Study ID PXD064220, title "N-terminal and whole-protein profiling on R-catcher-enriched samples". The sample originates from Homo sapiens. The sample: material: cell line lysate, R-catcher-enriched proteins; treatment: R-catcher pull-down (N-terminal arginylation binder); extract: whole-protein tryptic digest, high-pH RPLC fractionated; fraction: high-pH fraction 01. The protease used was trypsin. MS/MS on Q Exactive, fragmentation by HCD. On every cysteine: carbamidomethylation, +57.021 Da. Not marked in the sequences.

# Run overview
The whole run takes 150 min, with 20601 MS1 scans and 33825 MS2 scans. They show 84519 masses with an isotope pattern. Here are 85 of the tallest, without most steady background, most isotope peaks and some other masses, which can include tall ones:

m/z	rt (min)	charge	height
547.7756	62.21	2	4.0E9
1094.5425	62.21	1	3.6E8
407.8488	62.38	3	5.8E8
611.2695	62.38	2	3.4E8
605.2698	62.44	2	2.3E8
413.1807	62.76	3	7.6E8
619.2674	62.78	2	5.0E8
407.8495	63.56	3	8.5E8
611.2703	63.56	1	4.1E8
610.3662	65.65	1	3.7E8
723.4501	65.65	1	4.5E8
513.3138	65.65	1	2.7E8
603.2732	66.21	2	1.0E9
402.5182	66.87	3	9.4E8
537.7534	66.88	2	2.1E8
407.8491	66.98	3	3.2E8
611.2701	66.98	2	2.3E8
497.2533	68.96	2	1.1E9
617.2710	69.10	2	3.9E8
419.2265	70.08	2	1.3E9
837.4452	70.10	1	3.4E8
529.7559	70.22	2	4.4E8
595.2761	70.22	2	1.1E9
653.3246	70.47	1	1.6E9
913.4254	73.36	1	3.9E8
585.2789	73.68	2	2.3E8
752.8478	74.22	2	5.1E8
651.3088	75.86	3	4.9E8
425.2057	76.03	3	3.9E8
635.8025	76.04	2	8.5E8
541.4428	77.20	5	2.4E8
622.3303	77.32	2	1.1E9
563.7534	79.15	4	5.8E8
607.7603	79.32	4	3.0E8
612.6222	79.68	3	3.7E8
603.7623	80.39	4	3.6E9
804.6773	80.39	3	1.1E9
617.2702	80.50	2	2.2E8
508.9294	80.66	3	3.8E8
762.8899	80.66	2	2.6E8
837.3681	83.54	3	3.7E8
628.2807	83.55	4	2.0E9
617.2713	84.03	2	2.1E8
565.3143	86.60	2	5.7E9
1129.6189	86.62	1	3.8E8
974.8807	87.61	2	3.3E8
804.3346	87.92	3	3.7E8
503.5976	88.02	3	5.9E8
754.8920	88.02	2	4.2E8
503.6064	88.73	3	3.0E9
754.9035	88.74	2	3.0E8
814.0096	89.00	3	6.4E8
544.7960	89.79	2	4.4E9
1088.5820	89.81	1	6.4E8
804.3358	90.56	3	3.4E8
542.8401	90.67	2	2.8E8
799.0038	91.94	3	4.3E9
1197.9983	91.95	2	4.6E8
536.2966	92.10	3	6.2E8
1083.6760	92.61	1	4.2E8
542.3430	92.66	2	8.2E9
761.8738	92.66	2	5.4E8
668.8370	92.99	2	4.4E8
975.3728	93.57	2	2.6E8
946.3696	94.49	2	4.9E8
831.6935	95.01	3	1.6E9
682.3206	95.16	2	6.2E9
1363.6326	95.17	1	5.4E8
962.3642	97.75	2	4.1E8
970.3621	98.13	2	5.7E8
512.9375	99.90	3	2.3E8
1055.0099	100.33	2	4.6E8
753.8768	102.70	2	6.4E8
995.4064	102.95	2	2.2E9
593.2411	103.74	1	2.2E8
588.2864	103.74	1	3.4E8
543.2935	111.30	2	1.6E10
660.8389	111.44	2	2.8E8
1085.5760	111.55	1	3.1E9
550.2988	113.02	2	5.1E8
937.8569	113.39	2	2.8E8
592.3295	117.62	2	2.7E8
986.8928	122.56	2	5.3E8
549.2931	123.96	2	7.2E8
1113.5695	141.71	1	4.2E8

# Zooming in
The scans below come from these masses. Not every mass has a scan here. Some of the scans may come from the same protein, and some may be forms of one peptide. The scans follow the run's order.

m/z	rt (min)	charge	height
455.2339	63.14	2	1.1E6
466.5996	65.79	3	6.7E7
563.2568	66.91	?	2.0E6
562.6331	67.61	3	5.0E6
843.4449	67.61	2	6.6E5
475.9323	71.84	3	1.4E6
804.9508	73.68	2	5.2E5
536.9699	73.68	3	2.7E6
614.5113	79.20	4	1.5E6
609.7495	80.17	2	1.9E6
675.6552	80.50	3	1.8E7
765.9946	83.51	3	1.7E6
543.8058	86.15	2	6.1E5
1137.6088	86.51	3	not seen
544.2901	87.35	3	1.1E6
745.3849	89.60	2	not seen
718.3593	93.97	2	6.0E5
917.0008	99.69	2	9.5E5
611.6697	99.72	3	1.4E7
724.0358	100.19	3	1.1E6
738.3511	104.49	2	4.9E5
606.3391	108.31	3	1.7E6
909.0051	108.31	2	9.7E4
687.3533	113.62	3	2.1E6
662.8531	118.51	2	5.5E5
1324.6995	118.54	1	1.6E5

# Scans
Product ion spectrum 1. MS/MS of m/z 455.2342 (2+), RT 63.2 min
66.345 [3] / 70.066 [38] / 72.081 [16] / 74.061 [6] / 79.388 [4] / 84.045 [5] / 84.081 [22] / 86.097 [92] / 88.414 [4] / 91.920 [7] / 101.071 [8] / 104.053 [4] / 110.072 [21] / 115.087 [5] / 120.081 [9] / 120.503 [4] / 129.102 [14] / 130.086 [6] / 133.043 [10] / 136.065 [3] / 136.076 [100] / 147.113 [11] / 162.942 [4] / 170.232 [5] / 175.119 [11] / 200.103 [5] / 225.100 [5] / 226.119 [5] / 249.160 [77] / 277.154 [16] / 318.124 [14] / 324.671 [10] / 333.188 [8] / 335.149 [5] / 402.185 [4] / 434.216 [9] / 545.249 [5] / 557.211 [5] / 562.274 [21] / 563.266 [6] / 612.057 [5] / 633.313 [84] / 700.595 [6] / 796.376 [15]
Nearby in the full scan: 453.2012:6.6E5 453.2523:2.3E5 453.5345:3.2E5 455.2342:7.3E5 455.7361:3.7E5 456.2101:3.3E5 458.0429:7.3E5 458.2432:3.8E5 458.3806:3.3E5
Putative peptide: LYAQVCR, probability 0.99
Source protein: Mediator of RNA polymerase II transcription subunit 13 (MED13, Q9UHV7) (or a close relative)
Peak annotations: immonium V = 72.081; immonium Q-NH3 = 84.045; immonium L/I = 86.097; immonium Q = 101.071; immonium C(cam) = 133.043; immonium Y = 136.076; y1 = 175.119; int. AQ = 200.103; a2 = 249.160; b2 = 277.154; y2-NH3 = 318.124; y2 = 335.149; y3 = 434.216; y4-NH3 = 545.249; y4 = 562.274; y5 = 633.313; y6 = 796.376

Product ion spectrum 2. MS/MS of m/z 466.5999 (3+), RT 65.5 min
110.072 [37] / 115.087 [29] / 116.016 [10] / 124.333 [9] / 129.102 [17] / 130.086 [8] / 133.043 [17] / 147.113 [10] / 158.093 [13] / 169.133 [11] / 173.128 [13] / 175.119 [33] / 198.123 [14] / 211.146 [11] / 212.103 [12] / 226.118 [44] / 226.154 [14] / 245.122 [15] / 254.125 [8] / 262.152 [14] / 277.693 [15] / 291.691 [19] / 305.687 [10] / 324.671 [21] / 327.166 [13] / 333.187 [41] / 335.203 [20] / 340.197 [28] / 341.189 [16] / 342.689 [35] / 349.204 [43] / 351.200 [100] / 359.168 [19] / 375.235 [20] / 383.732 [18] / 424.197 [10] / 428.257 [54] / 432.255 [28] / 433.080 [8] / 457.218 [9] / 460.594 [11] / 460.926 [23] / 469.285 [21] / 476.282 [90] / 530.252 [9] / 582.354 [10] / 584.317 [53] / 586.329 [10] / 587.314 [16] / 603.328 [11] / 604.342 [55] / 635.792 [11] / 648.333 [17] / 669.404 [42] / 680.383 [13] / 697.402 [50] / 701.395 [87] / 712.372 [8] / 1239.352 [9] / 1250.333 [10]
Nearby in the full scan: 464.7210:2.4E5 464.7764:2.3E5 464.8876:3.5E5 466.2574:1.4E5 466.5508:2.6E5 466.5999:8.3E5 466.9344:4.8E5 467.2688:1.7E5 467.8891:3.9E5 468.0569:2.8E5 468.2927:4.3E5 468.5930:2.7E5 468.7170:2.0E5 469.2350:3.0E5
Putative peptide: DSRPKLPQTLSR, probability 0.99
Source protein: Anterior gradient protein 2 homolog (AGR2, O95994)
Peak annotations: y1-NH3 = 158.093; y1 = 175.119; int. PQ-CO = 198.123; int. LP = 211.146; int. PQ = 226.118; int. PK = 226.154; y2-NH3 = 245.122; y2 = 262.152; int. PQT = 327.166; b6-H2O²⁺ = 340.197; y6-NH3²⁺ = 342.689; b6²⁺ = 349.204; y6²⁺ = 351.200; b3 = 359.168; y3 = 375.235; y11³⁺ = 428.257; precursor-H2O³⁺ = 460.594; precursor-NH3³⁺ = 460.926; int. SRPK = 469.285; y4 = 476.282; b5 = 584.317; y5-H2O = 586.329; y5-NH3 = 587.314; y5 = 604.342; a6 = 669.404; b6 = 697.402; y6 = 701.395

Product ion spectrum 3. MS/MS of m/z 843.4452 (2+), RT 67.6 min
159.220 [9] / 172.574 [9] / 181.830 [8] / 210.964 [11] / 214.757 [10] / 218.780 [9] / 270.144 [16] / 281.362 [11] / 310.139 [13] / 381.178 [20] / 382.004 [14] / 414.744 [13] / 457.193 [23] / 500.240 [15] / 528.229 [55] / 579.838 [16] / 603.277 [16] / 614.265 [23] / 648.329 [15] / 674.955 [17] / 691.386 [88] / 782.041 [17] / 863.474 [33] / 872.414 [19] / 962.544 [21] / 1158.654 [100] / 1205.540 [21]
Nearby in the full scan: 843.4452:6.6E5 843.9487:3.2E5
Putative peptide: APTEEPVVTAPPAAHAK, probability 0.90
Source protein: Angiomotin-like protein 2 (AMOTL2, Q9Y2J4)
Peak annotations: b3 = 270.144; b4-H2O = 381.178; int. PTEE = 457.193; b5 = 528.229; y12²⁺ = 579.838; y7 = 691.386; y9 = 863.474; y10 = 962.544; y12 = 1158.654

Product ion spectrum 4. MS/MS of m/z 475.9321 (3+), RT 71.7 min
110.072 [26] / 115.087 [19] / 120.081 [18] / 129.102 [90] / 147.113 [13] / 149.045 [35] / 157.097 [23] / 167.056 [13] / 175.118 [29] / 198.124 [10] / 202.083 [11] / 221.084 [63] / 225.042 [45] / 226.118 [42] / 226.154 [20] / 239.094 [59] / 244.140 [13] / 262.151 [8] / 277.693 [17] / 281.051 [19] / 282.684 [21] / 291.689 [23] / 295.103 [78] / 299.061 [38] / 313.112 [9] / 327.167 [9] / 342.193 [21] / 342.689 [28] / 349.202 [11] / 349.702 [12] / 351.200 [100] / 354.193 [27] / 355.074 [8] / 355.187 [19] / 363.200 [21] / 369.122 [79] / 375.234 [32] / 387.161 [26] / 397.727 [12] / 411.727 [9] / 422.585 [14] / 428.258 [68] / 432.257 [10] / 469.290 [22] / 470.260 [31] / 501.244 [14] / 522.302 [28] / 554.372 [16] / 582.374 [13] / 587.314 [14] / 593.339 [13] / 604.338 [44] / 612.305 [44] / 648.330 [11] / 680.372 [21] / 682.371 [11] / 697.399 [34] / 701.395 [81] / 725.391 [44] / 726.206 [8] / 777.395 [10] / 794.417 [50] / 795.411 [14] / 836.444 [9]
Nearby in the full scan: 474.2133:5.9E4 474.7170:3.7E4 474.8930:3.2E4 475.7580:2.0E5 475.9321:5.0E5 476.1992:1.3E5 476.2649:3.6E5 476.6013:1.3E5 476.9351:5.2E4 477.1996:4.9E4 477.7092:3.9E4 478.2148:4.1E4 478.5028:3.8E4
Against scan 2, the neutral mass is about 28.00 Da heavier. Shared peaks include that scan's y1, y2, y3, y5, y6, y6²⁺ and y11³⁺. Shifted by that mass, divided by the ion's charge: that scan's b3 to 387.161, b5 to 612.305, b6 to 725.391, b6²⁺ to 363.200.
Putative peptide: [Formyl]-DSRPKLPQTLSR, probability 0.50; else DS[Formyl]RPKLPQTLSR, probability 0.25; else something else, probability 0.25
Source protein: Anterior gradient protein 2 homolog (AGR2, O95994), if the peptide is right
Peak annotations (best match): y1 = 175.118; y2-H2O = 244.140; y2 = 262.151; int. PQT = 327.167; y6-H2O²⁺ = 342.193; y6-NH3²⁺ = 342.689; y6²⁺ = 351.200; b6-H2O²⁺ = 354.193; b6²⁺ = 363.200; y3 = 375.234; b3 = 387.161; b7²⁺ = 411.727; y11³⁺ = 428.258; int. SRPK = 469.290; precursor-NH3³⁺ = 470.260; y5-NH3 = 587.314; y5 = 604.338; b5 = 612.305; a6 = 697.399; y6 = 701.395; b6 = 725.391

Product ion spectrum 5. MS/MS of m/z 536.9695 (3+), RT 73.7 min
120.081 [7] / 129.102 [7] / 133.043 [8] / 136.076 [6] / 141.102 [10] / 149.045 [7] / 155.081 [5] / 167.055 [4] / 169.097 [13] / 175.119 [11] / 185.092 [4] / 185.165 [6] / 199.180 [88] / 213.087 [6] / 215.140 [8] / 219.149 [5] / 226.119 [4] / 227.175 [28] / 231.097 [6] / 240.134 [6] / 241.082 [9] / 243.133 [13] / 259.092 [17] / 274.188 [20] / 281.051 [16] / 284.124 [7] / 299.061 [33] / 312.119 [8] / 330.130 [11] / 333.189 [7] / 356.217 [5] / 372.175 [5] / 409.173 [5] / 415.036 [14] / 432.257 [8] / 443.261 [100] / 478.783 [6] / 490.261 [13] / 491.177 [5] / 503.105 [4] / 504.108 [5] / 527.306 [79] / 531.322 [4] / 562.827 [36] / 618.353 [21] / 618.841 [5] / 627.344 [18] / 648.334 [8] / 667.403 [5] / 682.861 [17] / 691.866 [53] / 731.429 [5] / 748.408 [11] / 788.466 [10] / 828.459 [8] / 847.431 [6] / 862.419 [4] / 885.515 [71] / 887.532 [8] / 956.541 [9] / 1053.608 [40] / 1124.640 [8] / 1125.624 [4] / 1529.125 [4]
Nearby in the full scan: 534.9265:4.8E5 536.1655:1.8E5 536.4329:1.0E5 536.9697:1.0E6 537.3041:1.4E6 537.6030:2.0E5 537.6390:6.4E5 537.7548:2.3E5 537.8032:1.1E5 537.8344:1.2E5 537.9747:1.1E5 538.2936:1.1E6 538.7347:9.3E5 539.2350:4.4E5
Putative peptide: IIEEAPAPGIKSEVR, probability 0.99
Source protein: Methylcrotonoyl-CoA carboxylase subunit alpha, mitochondrial (MCCC1, Q96RQ3)
Peak annotations: int. AP-CO = 141.102; int. PG = 155.081; int. AP = 169.097; y1 = 175.119; a2 = 199.180; int. IE-CO = 215.140; int. APG = 226.119; b2 = 227.175; int. EE-CO = 231.097; int. APA = 240.134; int. EE-H2O = 241.082; int. IE = 243.133; int. EE = 259.092; y2 = 274.188; int. EEA-H2O = 312.119; int. EEA = 330.130; b3 = 356.217; int. IEE = 372.175; y8²⁺ = 443.261; y9²⁺ = 478.783; y4 = 490.261; y10²⁺ = 527.306; y11²⁺ = 562.827; y5 = 618.353; y12-NH3²⁺ = 618.841; y12²⁺ = 627.344; y13-H2O²⁺ = 682.861; y13²⁺ = 691.866; y14²⁺ = 748.408; y7 = 788.466; y8 = 885.515; y9 = 956.541; y10 = 1053.608; y11 = 1124.640

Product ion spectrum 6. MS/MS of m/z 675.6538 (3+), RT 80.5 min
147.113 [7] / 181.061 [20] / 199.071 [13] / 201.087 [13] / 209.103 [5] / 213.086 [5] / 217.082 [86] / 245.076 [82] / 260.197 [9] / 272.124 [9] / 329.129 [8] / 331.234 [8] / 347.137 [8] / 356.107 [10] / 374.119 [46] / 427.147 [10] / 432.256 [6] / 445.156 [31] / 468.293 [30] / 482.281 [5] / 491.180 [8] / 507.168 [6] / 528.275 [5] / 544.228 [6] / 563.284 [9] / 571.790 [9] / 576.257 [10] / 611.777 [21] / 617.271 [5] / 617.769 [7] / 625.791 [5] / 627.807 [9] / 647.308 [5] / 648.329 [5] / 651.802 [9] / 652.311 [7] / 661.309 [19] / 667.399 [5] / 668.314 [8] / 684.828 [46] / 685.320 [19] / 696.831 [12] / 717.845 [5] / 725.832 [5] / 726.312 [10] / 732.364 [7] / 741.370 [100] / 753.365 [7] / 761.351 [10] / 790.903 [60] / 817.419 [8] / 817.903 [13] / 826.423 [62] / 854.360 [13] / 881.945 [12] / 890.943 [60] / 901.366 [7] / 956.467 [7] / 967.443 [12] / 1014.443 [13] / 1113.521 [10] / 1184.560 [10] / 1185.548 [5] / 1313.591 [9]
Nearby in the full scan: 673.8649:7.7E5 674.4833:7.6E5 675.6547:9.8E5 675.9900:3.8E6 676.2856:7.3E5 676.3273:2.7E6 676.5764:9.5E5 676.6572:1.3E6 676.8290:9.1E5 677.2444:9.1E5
Putative peptide: EDEDALEQARRAHEEAR, probability 0.30; else EDEADLEQARRAHEEAR, probability 0.30; else something else, probability 0.40
Source protein: Bromodomain-containing protein 4 (BRD4, O60885), if the peptide is right
Peak annotations (best match): a2 = 217.082; b2 = 245.076; b3-H2O = 356.107; b3 = 374.119; b13²⁺ = 761.351; y14-H2O²⁺ = 817.419; y14-NH3²⁺ = 817.903; y14²⁺ = 826.423; y15-H2O²⁺ = 881.945; y15²⁺ = 890.943; b11 = 1313.591

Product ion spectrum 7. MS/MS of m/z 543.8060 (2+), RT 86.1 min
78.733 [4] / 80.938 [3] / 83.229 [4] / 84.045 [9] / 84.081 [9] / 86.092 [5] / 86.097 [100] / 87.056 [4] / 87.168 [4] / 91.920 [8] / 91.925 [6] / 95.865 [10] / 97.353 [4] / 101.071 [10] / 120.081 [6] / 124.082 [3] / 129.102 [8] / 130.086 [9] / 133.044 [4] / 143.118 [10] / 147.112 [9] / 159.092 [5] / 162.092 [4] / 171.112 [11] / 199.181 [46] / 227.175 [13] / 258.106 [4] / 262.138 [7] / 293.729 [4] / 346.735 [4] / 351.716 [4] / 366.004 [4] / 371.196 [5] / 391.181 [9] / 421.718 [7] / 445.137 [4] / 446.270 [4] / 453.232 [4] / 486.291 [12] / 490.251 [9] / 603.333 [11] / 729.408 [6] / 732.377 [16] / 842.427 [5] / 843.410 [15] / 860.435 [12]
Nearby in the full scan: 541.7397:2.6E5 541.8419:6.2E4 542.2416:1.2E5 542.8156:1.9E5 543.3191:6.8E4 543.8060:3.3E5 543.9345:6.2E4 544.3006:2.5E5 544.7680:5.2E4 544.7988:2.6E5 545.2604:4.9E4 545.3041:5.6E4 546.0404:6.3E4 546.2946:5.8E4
Putative peptide: LLQELVEDK, probability 0.99
Source protein: Activating molecule in BECN1-regulated autophagy protein 1 (AMBRA1, Q9C0C7)
Peak annotations: immonium E-H2O = 84.045; immonium K-NH3 = 84.081; immonium L/I = 86.097; immonium Q = 101.071; y1-H2O = 129.102; y1-NH3 = 130.086; y1 = 147.112; a2 = 199.181; b2 = 227.175; int. QE = 258.106; y2 = 262.138; y3 = 391.181; y7-H2O²⁺ = 421.718; y4 = 490.251; y5 = 603.333; y6 = 732.377; y7-H2O = 842.427; y7-NH3 = 843.410; y7 = 860.435

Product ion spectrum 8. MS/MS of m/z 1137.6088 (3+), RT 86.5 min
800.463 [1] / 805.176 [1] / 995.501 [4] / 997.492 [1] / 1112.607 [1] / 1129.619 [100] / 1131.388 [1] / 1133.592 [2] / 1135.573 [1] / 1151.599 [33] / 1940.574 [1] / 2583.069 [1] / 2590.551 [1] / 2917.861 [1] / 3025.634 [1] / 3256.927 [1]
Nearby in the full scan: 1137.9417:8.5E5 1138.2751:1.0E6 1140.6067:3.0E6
Putative peptide: LDSGKELHINLIPNKQDQTLTIVDTGIGM[Oxidation]TK isolated at M+2, probability 0.55; else something else, probability 0.45
Source protein: Heat shock protein HSP 90-alpha A2 (HSP90AA2P, Q14568), if the peptide is right
Peak annotations: b20²⁺ = 1129.619; y11-H2O = 1133.592; y11 = 1151.599

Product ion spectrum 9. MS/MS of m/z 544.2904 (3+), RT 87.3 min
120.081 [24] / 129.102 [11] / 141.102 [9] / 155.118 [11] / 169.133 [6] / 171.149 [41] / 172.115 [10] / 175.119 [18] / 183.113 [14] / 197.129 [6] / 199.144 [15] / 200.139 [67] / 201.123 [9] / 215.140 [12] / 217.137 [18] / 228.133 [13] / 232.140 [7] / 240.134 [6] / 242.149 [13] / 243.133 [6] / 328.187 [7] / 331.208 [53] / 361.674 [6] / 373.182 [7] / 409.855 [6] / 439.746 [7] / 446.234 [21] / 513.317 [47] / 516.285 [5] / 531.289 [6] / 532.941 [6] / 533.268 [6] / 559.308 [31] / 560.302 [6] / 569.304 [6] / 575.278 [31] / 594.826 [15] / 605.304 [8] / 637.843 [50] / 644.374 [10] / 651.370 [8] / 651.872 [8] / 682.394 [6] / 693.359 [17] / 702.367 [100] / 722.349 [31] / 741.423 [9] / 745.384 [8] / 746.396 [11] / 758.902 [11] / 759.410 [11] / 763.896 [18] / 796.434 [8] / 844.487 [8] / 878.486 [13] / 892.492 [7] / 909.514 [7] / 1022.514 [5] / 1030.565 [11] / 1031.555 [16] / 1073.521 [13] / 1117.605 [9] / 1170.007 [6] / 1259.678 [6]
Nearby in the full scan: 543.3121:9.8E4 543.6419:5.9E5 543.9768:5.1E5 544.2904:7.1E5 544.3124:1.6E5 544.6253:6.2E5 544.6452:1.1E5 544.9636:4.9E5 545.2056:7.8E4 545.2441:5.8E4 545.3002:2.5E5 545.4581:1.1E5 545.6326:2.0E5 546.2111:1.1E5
Putative peptide: NLESRPVIFEDVGR, probability 0.99
Source protein: Mitochondrial-processing peptidase subunit alpha (PMPCA, Q10713)
Peak annotations: immonium F = 120.081; int. PV-CO = 169.133; y1 = 175.119; int. PV = 197.129; a2 = 200.139; int. LE-CO = 215.140; b2 = 228.133; y2 = 232.140; int. LE = 243.133; y3 = 331.208; y6²⁺ = 361.674; int. ESR = 373.182; y4 = 446.234; y9²⁺ = 516.285; y5 = 575.278; y11²⁺ = 637.843; y12-H2O²⁺ = 693.359; y12²⁺ = 702.367; y6 = 722.349; y13²⁺ = 758.902; y13²⁺ isotope = 759.410; b7 = 796.434; b8-NH3 = 892.492; b8 = 909.514; y9 = 1031.555

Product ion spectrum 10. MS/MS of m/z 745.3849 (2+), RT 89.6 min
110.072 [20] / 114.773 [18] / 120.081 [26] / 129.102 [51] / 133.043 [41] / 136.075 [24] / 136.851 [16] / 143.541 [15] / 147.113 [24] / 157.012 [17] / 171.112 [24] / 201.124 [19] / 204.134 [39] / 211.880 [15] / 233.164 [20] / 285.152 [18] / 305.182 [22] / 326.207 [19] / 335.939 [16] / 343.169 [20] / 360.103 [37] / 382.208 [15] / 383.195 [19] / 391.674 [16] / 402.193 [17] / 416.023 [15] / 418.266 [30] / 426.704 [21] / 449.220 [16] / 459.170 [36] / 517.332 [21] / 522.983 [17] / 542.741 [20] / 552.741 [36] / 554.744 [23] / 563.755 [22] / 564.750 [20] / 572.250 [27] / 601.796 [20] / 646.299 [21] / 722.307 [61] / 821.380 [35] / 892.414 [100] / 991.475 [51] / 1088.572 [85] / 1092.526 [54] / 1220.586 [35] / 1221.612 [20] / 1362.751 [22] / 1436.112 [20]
Putative peptide: LGVQTVAVYSEAD[Dehydrated]R, probability 0.80; else something else, probability 0.20
Source protein: Methylcrotonoyl-CoA carboxylase subunit alpha, mitochondrial (MCCC1, Q96RQ3), if the peptide is right
Peak annotations: immonium Y = 136.075; b2 = 171.112; int. GVQ = 285.152; y3 = 343.169; y11-H2O²⁺ = 601.796; y6 = 722.307; y7 = 821.380; y8 = 892.414; y9 = 991.475; y10 = 1092.526; y11 = 1220.586

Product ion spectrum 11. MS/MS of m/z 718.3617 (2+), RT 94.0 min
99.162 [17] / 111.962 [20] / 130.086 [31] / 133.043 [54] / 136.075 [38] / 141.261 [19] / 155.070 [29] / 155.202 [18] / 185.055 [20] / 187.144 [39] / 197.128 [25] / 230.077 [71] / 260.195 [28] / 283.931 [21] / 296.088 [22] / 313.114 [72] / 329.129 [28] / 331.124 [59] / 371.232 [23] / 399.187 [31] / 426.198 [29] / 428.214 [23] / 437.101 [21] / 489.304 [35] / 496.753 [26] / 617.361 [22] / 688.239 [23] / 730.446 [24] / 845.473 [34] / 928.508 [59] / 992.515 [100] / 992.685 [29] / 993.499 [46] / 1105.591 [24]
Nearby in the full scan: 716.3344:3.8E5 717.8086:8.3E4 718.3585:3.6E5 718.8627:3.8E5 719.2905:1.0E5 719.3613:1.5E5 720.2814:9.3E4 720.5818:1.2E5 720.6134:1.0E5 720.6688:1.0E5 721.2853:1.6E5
Putative peptide: DNTIM[Oxidation]DLQTQLK, probability 0.99
Source protein: ELKS/Rab6-interacting/CAST family member 1 (ERC1, Q8IUD2)
Peak annotations: y1-NH3 = 130.086; b2 = 230.077; y2 = 260.195; b3-H2O = 313.114; b3 = 331.124; y3-NH3 = 371.232; b4-H2O = 426.198; y4 = 489.304; y8²⁺ = 496.753; y5 = 617.361; y6 = 730.446; y7 = 845.473; y8-CH4SO = 928.508; y8 = 992.515; y9 = 1105.591

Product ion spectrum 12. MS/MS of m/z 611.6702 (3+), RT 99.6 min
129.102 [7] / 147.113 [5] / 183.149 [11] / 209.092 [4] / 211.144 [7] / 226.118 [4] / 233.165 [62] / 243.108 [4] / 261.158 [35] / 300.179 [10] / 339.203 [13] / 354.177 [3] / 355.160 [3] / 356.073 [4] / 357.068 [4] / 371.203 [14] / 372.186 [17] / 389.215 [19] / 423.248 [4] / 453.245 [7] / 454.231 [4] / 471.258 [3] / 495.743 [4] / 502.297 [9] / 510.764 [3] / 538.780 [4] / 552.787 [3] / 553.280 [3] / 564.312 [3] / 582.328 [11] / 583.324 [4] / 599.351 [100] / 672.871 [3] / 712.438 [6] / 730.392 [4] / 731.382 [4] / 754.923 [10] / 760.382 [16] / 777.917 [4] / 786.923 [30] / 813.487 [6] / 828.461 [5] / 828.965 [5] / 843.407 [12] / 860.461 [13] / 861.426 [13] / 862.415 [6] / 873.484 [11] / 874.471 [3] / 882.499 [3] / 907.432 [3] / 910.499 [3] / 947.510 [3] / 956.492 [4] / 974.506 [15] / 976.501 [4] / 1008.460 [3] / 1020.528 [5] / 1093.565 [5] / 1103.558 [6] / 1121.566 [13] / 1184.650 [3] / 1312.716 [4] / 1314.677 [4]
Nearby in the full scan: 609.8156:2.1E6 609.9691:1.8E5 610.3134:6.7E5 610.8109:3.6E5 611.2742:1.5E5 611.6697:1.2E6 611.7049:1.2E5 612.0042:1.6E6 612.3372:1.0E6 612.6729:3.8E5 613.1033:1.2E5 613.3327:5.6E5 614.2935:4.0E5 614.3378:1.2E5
Putative peptide: LFLDRDLM[Oxidation]TLPIQNK, probability 0.99
Source protein: Ferrochelatase, mitochondrial (FECH, P22830)
Peak annotations: y1-H2O = 129.102; y1 = 147.113; int. LP-CO = 183.149; int. LP = 211.144; a2 = 233.165; int. QN = 243.108; b2 = 261.158; y5²⁺ = 300.179; int. PIQ = 339.203; y3-H2O = 371.203; y3-NH3 = 372.186; y3 = 389.215; int. PIQN = 453.245; b4-H2O = 471.258; y4 = 502.297; b8²⁺ = 510.764; y5-NH3 = 582.328; y5 = 599.351; y11²⁺ = 672.871; y6 = 712.438; y12²⁺ = 730.392; b13-H2O²⁺ = 777.917; b13²⁺ = 786.923; y7 = 813.487; y14-CH4SO²⁺ = 828.461; y14-CH4SO²⁺ isotope = 828.965; y14²⁺ = 860.461; b7 = 873.484; b8 = 1020.528; a9 = 1093.565; b9-H2O = 1103.558; b9 = 1121.566; b11-NH3 = 1314.677

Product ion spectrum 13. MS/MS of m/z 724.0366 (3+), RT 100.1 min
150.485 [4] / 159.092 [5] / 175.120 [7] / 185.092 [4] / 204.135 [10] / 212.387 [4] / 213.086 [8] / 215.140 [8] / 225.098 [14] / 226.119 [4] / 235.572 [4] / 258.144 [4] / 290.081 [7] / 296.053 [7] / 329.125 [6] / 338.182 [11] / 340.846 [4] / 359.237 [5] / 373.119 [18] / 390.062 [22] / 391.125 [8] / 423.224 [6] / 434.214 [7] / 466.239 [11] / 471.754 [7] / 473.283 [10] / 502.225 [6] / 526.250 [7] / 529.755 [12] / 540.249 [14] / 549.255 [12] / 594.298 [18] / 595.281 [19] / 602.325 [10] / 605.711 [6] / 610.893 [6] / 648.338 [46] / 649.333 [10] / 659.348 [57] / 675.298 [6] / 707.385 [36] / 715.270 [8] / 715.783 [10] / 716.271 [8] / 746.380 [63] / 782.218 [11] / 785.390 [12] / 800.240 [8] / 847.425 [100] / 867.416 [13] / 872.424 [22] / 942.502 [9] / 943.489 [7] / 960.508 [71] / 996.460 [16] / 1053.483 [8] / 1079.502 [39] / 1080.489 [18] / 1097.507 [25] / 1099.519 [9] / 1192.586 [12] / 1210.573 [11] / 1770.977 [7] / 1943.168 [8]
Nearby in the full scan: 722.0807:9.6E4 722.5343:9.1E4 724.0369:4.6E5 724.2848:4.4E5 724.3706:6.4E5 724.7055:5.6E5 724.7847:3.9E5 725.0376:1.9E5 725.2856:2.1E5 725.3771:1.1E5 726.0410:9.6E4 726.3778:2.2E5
Putative peptide: SHIQQICETILTSGENLAR, probability 0.99
Source protein: Glutathione S-transferase LANCL1 (LANCL1, O43813)
Peak annotations: y1 = 175.120; int. TI = 215.140; b2 = 225.098; int. CE = 290.081; b3 = 338.182; y3 = 359.237; int. CET-H2O = 373.119; int. CET = 391.125; b7²⁺ = 434.214; b4 = 466.239; y9-H2O²⁺ = 471.754; y4 = 473.283; b9-H2O²⁺ = 540.249; b9²⁺ = 549.255; b5 = 594.298; y5 = 602.325; y6 = 659.348; b6 = 707.385; y7 = 746.380; y8 = 847.425; b7 = 867.416; y9-H2O = 942.502; y9-NH3 = 943.489; y9 = 960.508; b8 = 996.460; b9-H2O = 1079.502; b9-NH3 = 1080.489; b9 = 1097.507; b10-H2O = 1192.586; b10 = 1210.573

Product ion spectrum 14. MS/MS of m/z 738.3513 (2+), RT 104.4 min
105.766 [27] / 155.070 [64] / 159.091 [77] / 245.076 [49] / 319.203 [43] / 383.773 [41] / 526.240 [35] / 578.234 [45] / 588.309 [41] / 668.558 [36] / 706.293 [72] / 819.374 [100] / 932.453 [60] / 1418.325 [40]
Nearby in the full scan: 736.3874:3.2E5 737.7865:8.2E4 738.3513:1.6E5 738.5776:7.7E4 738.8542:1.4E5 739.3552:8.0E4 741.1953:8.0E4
Putative peptide: EDLWILQDQCR, probability 0.99
Source protein: Condensin-2 complex subunit D3 (NCAPD3, P42695)
Peak annotations: immonium W = 159.091; b2 = 245.076; y4 = 578.234; y5 = 706.293; y6 = 819.374; y7 = 932.453

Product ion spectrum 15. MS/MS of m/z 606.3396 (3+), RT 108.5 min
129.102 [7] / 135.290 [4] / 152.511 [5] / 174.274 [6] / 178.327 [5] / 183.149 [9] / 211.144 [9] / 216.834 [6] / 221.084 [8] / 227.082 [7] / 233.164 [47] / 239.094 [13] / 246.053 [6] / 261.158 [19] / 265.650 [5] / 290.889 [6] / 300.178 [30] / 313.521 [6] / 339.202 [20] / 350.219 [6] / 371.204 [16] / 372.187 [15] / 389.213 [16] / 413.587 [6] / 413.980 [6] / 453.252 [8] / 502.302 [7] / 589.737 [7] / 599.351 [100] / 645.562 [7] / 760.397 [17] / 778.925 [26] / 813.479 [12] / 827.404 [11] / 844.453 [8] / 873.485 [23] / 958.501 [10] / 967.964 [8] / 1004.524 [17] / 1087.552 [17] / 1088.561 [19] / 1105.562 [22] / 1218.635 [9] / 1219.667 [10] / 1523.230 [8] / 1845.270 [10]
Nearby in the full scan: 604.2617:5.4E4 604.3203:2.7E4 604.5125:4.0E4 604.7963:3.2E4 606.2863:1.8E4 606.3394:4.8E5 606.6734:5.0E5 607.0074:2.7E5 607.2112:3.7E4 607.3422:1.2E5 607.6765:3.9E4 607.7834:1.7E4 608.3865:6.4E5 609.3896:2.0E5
Against scan 12, this peptide measures about 15.99 Da lighter. Shared peaks include that scan's b2, b7, y3, y4, y5, y5²⁺ and y7. Moved by the same mass, divided by the ion's charge: that scan's b8 to 1004.524, b9 to 1105.562, b13²⁺ to 778.925.
Putative peptide: LFLDRDLMTLPIQNK, probability 0.99
Source protein: Ferrochelatase, mitochondrial (FECH, P22830)
Peak annotations: y1-H2O = 129.102; int. LP-CO = 183.149; int. LP = 211.144; a2 = 233.164; b2 = 261.158; y5²⁺ = 300.178; int. PIQ = 339.202; y3-H2O = 371.204; y3-NH3 = 372.187; y3 = 389.213; y4 = 502.302; y5 = 599.351; b6 = 760.397; b13²⁺ = 778.925; y7 = 813.479; b7 = 873.485; b8 = 1004.524; b9-H2O = 1087.552; b9-NH3 = 1088.561; b9 = 1105.562; b10 = 1218.635

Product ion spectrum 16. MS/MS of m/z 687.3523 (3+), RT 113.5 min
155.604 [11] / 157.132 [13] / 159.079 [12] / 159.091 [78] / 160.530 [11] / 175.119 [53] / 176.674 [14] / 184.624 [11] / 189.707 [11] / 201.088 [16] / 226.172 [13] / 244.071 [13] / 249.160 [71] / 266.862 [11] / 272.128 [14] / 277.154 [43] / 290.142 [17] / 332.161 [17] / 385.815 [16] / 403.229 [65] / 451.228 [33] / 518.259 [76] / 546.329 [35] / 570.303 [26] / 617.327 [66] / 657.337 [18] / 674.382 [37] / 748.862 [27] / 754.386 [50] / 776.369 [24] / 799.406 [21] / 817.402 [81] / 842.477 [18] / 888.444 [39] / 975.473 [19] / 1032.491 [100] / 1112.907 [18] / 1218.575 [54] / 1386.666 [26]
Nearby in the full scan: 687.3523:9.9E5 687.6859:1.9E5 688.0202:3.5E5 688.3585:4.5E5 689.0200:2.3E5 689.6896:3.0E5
Putative peptide: YLLGVQPAWGSAEAVDIDR, probability 0.99
Source protein: Mitochondrial-processing peptidase subunit alpha (PMPCA, Q10713)
Peak annotations: immonium W = 159.091; y1 = 175.119; int. AE = 201.088; a2 = 249.160; b2 = 277.154; y2 = 290.142; y3 = 403.229; y4 = 518.259; b5 = 546.329; y5 = 617.327; b6 = 674.382; y14-H2O²⁺ = 748.862; y7-H2O = 799.406; y7 = 817.402; b8 = 842.477; y8 = 888.444; y9 = 975.473; y10 = 1032.491; y11 = 1218.575; y13 = 1386.666

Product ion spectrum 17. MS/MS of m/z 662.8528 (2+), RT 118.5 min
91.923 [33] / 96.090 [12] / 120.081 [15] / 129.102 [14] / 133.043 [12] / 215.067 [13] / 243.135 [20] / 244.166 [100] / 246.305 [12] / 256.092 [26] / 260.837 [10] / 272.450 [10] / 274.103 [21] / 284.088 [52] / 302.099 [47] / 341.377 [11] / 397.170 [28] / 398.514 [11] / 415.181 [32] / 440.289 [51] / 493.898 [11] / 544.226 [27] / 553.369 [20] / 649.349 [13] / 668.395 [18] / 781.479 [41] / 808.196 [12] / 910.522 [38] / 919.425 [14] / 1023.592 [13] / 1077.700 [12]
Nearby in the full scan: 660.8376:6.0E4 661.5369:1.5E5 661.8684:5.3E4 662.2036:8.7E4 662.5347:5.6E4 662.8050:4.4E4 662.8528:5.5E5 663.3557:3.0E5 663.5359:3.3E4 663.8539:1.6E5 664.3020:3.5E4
Putative peptide: [Formyl]-EGSIEIDIPVPK, probability 0.90
Source protein: Methylcrotonoyl-CoA carboxylase subunit alpha, mitochondrial (MCCC1, Q96RQ3)
Peak annotations: y1-H2O = 129.102; b2 = 215.067; int. IE = 243.135; y2 = 244.166; a3 = 274.103; b3-H2O = 284.088; b3 = 302.099; b4-H2O = 397.170; b4 = 415.181; y4 = 440.289; b5 = 544.226; y5 = 553.369; y6 = 668.395; y7 = 781.479; y8 = 910.522; y9 = 1023.592

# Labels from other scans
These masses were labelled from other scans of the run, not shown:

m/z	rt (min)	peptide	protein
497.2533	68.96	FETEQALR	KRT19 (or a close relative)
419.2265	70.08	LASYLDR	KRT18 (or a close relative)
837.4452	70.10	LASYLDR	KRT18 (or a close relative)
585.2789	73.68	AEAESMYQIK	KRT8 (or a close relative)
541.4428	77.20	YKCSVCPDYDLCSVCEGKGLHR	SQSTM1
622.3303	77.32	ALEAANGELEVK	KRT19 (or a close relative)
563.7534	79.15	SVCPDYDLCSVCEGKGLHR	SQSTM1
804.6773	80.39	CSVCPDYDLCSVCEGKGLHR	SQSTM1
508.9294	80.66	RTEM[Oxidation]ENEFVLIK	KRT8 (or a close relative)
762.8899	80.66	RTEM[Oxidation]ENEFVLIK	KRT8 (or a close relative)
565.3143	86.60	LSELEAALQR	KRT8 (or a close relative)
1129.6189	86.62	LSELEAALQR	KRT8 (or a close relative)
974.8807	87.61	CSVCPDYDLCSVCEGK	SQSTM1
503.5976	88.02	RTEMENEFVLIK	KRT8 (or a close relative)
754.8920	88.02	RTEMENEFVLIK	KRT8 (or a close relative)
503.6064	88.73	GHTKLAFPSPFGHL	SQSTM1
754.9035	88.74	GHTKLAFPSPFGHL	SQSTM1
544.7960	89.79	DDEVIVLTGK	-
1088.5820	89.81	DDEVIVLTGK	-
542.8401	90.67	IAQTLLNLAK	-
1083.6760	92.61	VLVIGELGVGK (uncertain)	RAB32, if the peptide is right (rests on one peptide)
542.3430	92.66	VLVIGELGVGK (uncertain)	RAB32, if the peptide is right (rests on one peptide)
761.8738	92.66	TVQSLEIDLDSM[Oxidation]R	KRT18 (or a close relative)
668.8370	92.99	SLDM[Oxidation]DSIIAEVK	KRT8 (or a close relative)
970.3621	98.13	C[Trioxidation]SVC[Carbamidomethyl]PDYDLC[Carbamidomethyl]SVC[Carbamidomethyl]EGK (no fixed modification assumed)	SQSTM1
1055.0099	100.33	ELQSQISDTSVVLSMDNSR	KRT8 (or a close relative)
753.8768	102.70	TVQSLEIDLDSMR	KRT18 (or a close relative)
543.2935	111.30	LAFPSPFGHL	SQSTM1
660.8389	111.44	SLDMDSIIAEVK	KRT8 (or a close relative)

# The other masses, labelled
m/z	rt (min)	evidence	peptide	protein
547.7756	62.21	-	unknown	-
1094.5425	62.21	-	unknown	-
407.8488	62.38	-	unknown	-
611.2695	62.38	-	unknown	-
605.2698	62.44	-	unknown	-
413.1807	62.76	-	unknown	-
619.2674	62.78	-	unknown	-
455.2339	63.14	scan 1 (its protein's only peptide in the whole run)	LYAQVCR	MED13 (or a close relative) (rests on one peptide)
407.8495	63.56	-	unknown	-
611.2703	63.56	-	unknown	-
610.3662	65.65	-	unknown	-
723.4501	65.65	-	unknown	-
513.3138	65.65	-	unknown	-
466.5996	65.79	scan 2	DSRPKLPQTLSR	AGR2
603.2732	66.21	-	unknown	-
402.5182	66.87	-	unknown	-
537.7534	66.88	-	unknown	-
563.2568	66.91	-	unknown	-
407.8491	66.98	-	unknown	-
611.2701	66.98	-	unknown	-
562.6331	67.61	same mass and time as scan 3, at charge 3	APTEEPVVTAPPAAHAK	AMOTL2
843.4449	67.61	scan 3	APTEEPVVTAPPAAHAK	AMOTL2
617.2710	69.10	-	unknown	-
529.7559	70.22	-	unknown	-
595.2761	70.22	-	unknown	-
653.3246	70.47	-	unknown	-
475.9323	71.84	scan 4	[Formyl]-DSRPKLPQTLSR (uncertain)	AGR2, if the peptide is right
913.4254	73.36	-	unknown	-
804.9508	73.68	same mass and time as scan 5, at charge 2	IIEEAPAPGIKSEVR	MCCC1
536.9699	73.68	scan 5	IIEEAPAPGIKSEVR	MCCC1
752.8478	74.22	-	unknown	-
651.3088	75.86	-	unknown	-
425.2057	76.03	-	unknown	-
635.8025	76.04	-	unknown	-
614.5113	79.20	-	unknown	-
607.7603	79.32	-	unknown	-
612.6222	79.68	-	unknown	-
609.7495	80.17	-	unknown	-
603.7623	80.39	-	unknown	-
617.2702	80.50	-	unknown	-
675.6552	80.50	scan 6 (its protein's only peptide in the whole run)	EDEDALEQARRAHEEAR (only a guess)	BRD4, if the peptide is right (rests on one peptide)
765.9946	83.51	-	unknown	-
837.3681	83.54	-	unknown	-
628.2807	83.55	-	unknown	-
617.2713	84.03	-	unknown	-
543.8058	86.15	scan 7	LLQELVEDK	AMBRA1
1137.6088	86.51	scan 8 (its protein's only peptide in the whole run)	LDSGKELHINLIPNKQDQTLTIVDTGIGM[Oxidation]TK isolated at M+2 (uncertain)	HSP90AA2P, if the peptide is right (rests on one peptide)
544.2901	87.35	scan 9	NLESRPVIFEDVGR	PMPCA
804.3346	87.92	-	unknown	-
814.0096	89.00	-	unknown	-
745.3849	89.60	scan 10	LGVQTVAVYSEAD[Dehydrated]R (uncertain)	MCCC1, if the peptide is right
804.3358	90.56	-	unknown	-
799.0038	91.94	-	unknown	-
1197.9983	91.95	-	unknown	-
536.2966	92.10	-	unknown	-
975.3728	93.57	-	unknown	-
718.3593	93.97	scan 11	DNTIM[Oxidation]DLQTQLK	ERC1
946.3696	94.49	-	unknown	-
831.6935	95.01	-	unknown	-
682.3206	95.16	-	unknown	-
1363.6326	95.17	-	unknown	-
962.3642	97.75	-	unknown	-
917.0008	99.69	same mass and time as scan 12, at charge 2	LFLDRDLM[Oxidation]TLPIQNK	FECH
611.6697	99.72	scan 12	LFLDRDLM[Oxidation]TLPIQNK	FECH
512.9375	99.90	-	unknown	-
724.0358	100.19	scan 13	SHIQQICETILTSGENLAR	LANCL1
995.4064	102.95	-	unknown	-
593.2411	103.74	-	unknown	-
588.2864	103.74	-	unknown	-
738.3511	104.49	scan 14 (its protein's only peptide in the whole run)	EDLWILQDQCR	NCAPD3 (rests on one peptide)
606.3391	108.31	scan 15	LFLDRDLMTLPIQNK	FECH
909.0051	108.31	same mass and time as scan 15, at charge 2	LFLDRDLMTLPIQNK	FECH
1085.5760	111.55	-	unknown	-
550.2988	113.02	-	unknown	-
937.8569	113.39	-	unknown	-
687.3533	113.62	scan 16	YLLGVQPAWGSAEAVDIDR	PMPCA
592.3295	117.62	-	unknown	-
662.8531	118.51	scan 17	[Formyl]-EGSIEIDIPVPK	MCCC1
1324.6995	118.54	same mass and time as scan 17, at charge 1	[Formyl]-EGSIEIDIPVPK	MCCC1
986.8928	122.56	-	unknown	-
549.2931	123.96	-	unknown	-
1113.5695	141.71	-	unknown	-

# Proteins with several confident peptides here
- Scans 5 and 17: 2 peptides of Methylcrotonoyl-CoA carboxylase subunit alpha, mitochondrial (MCCC1, Q96RQ3). These scans cover residues 285-299 and 624-635 of its 725 residues. Scan 10 may belong here too.
- Scans 9 and 16: 2 peptides of Mitochondrial-processing peptidase subunit alpha (PMPCA, Q10713). These scans cover residues 270-288 and 438-451 of its 525 residues.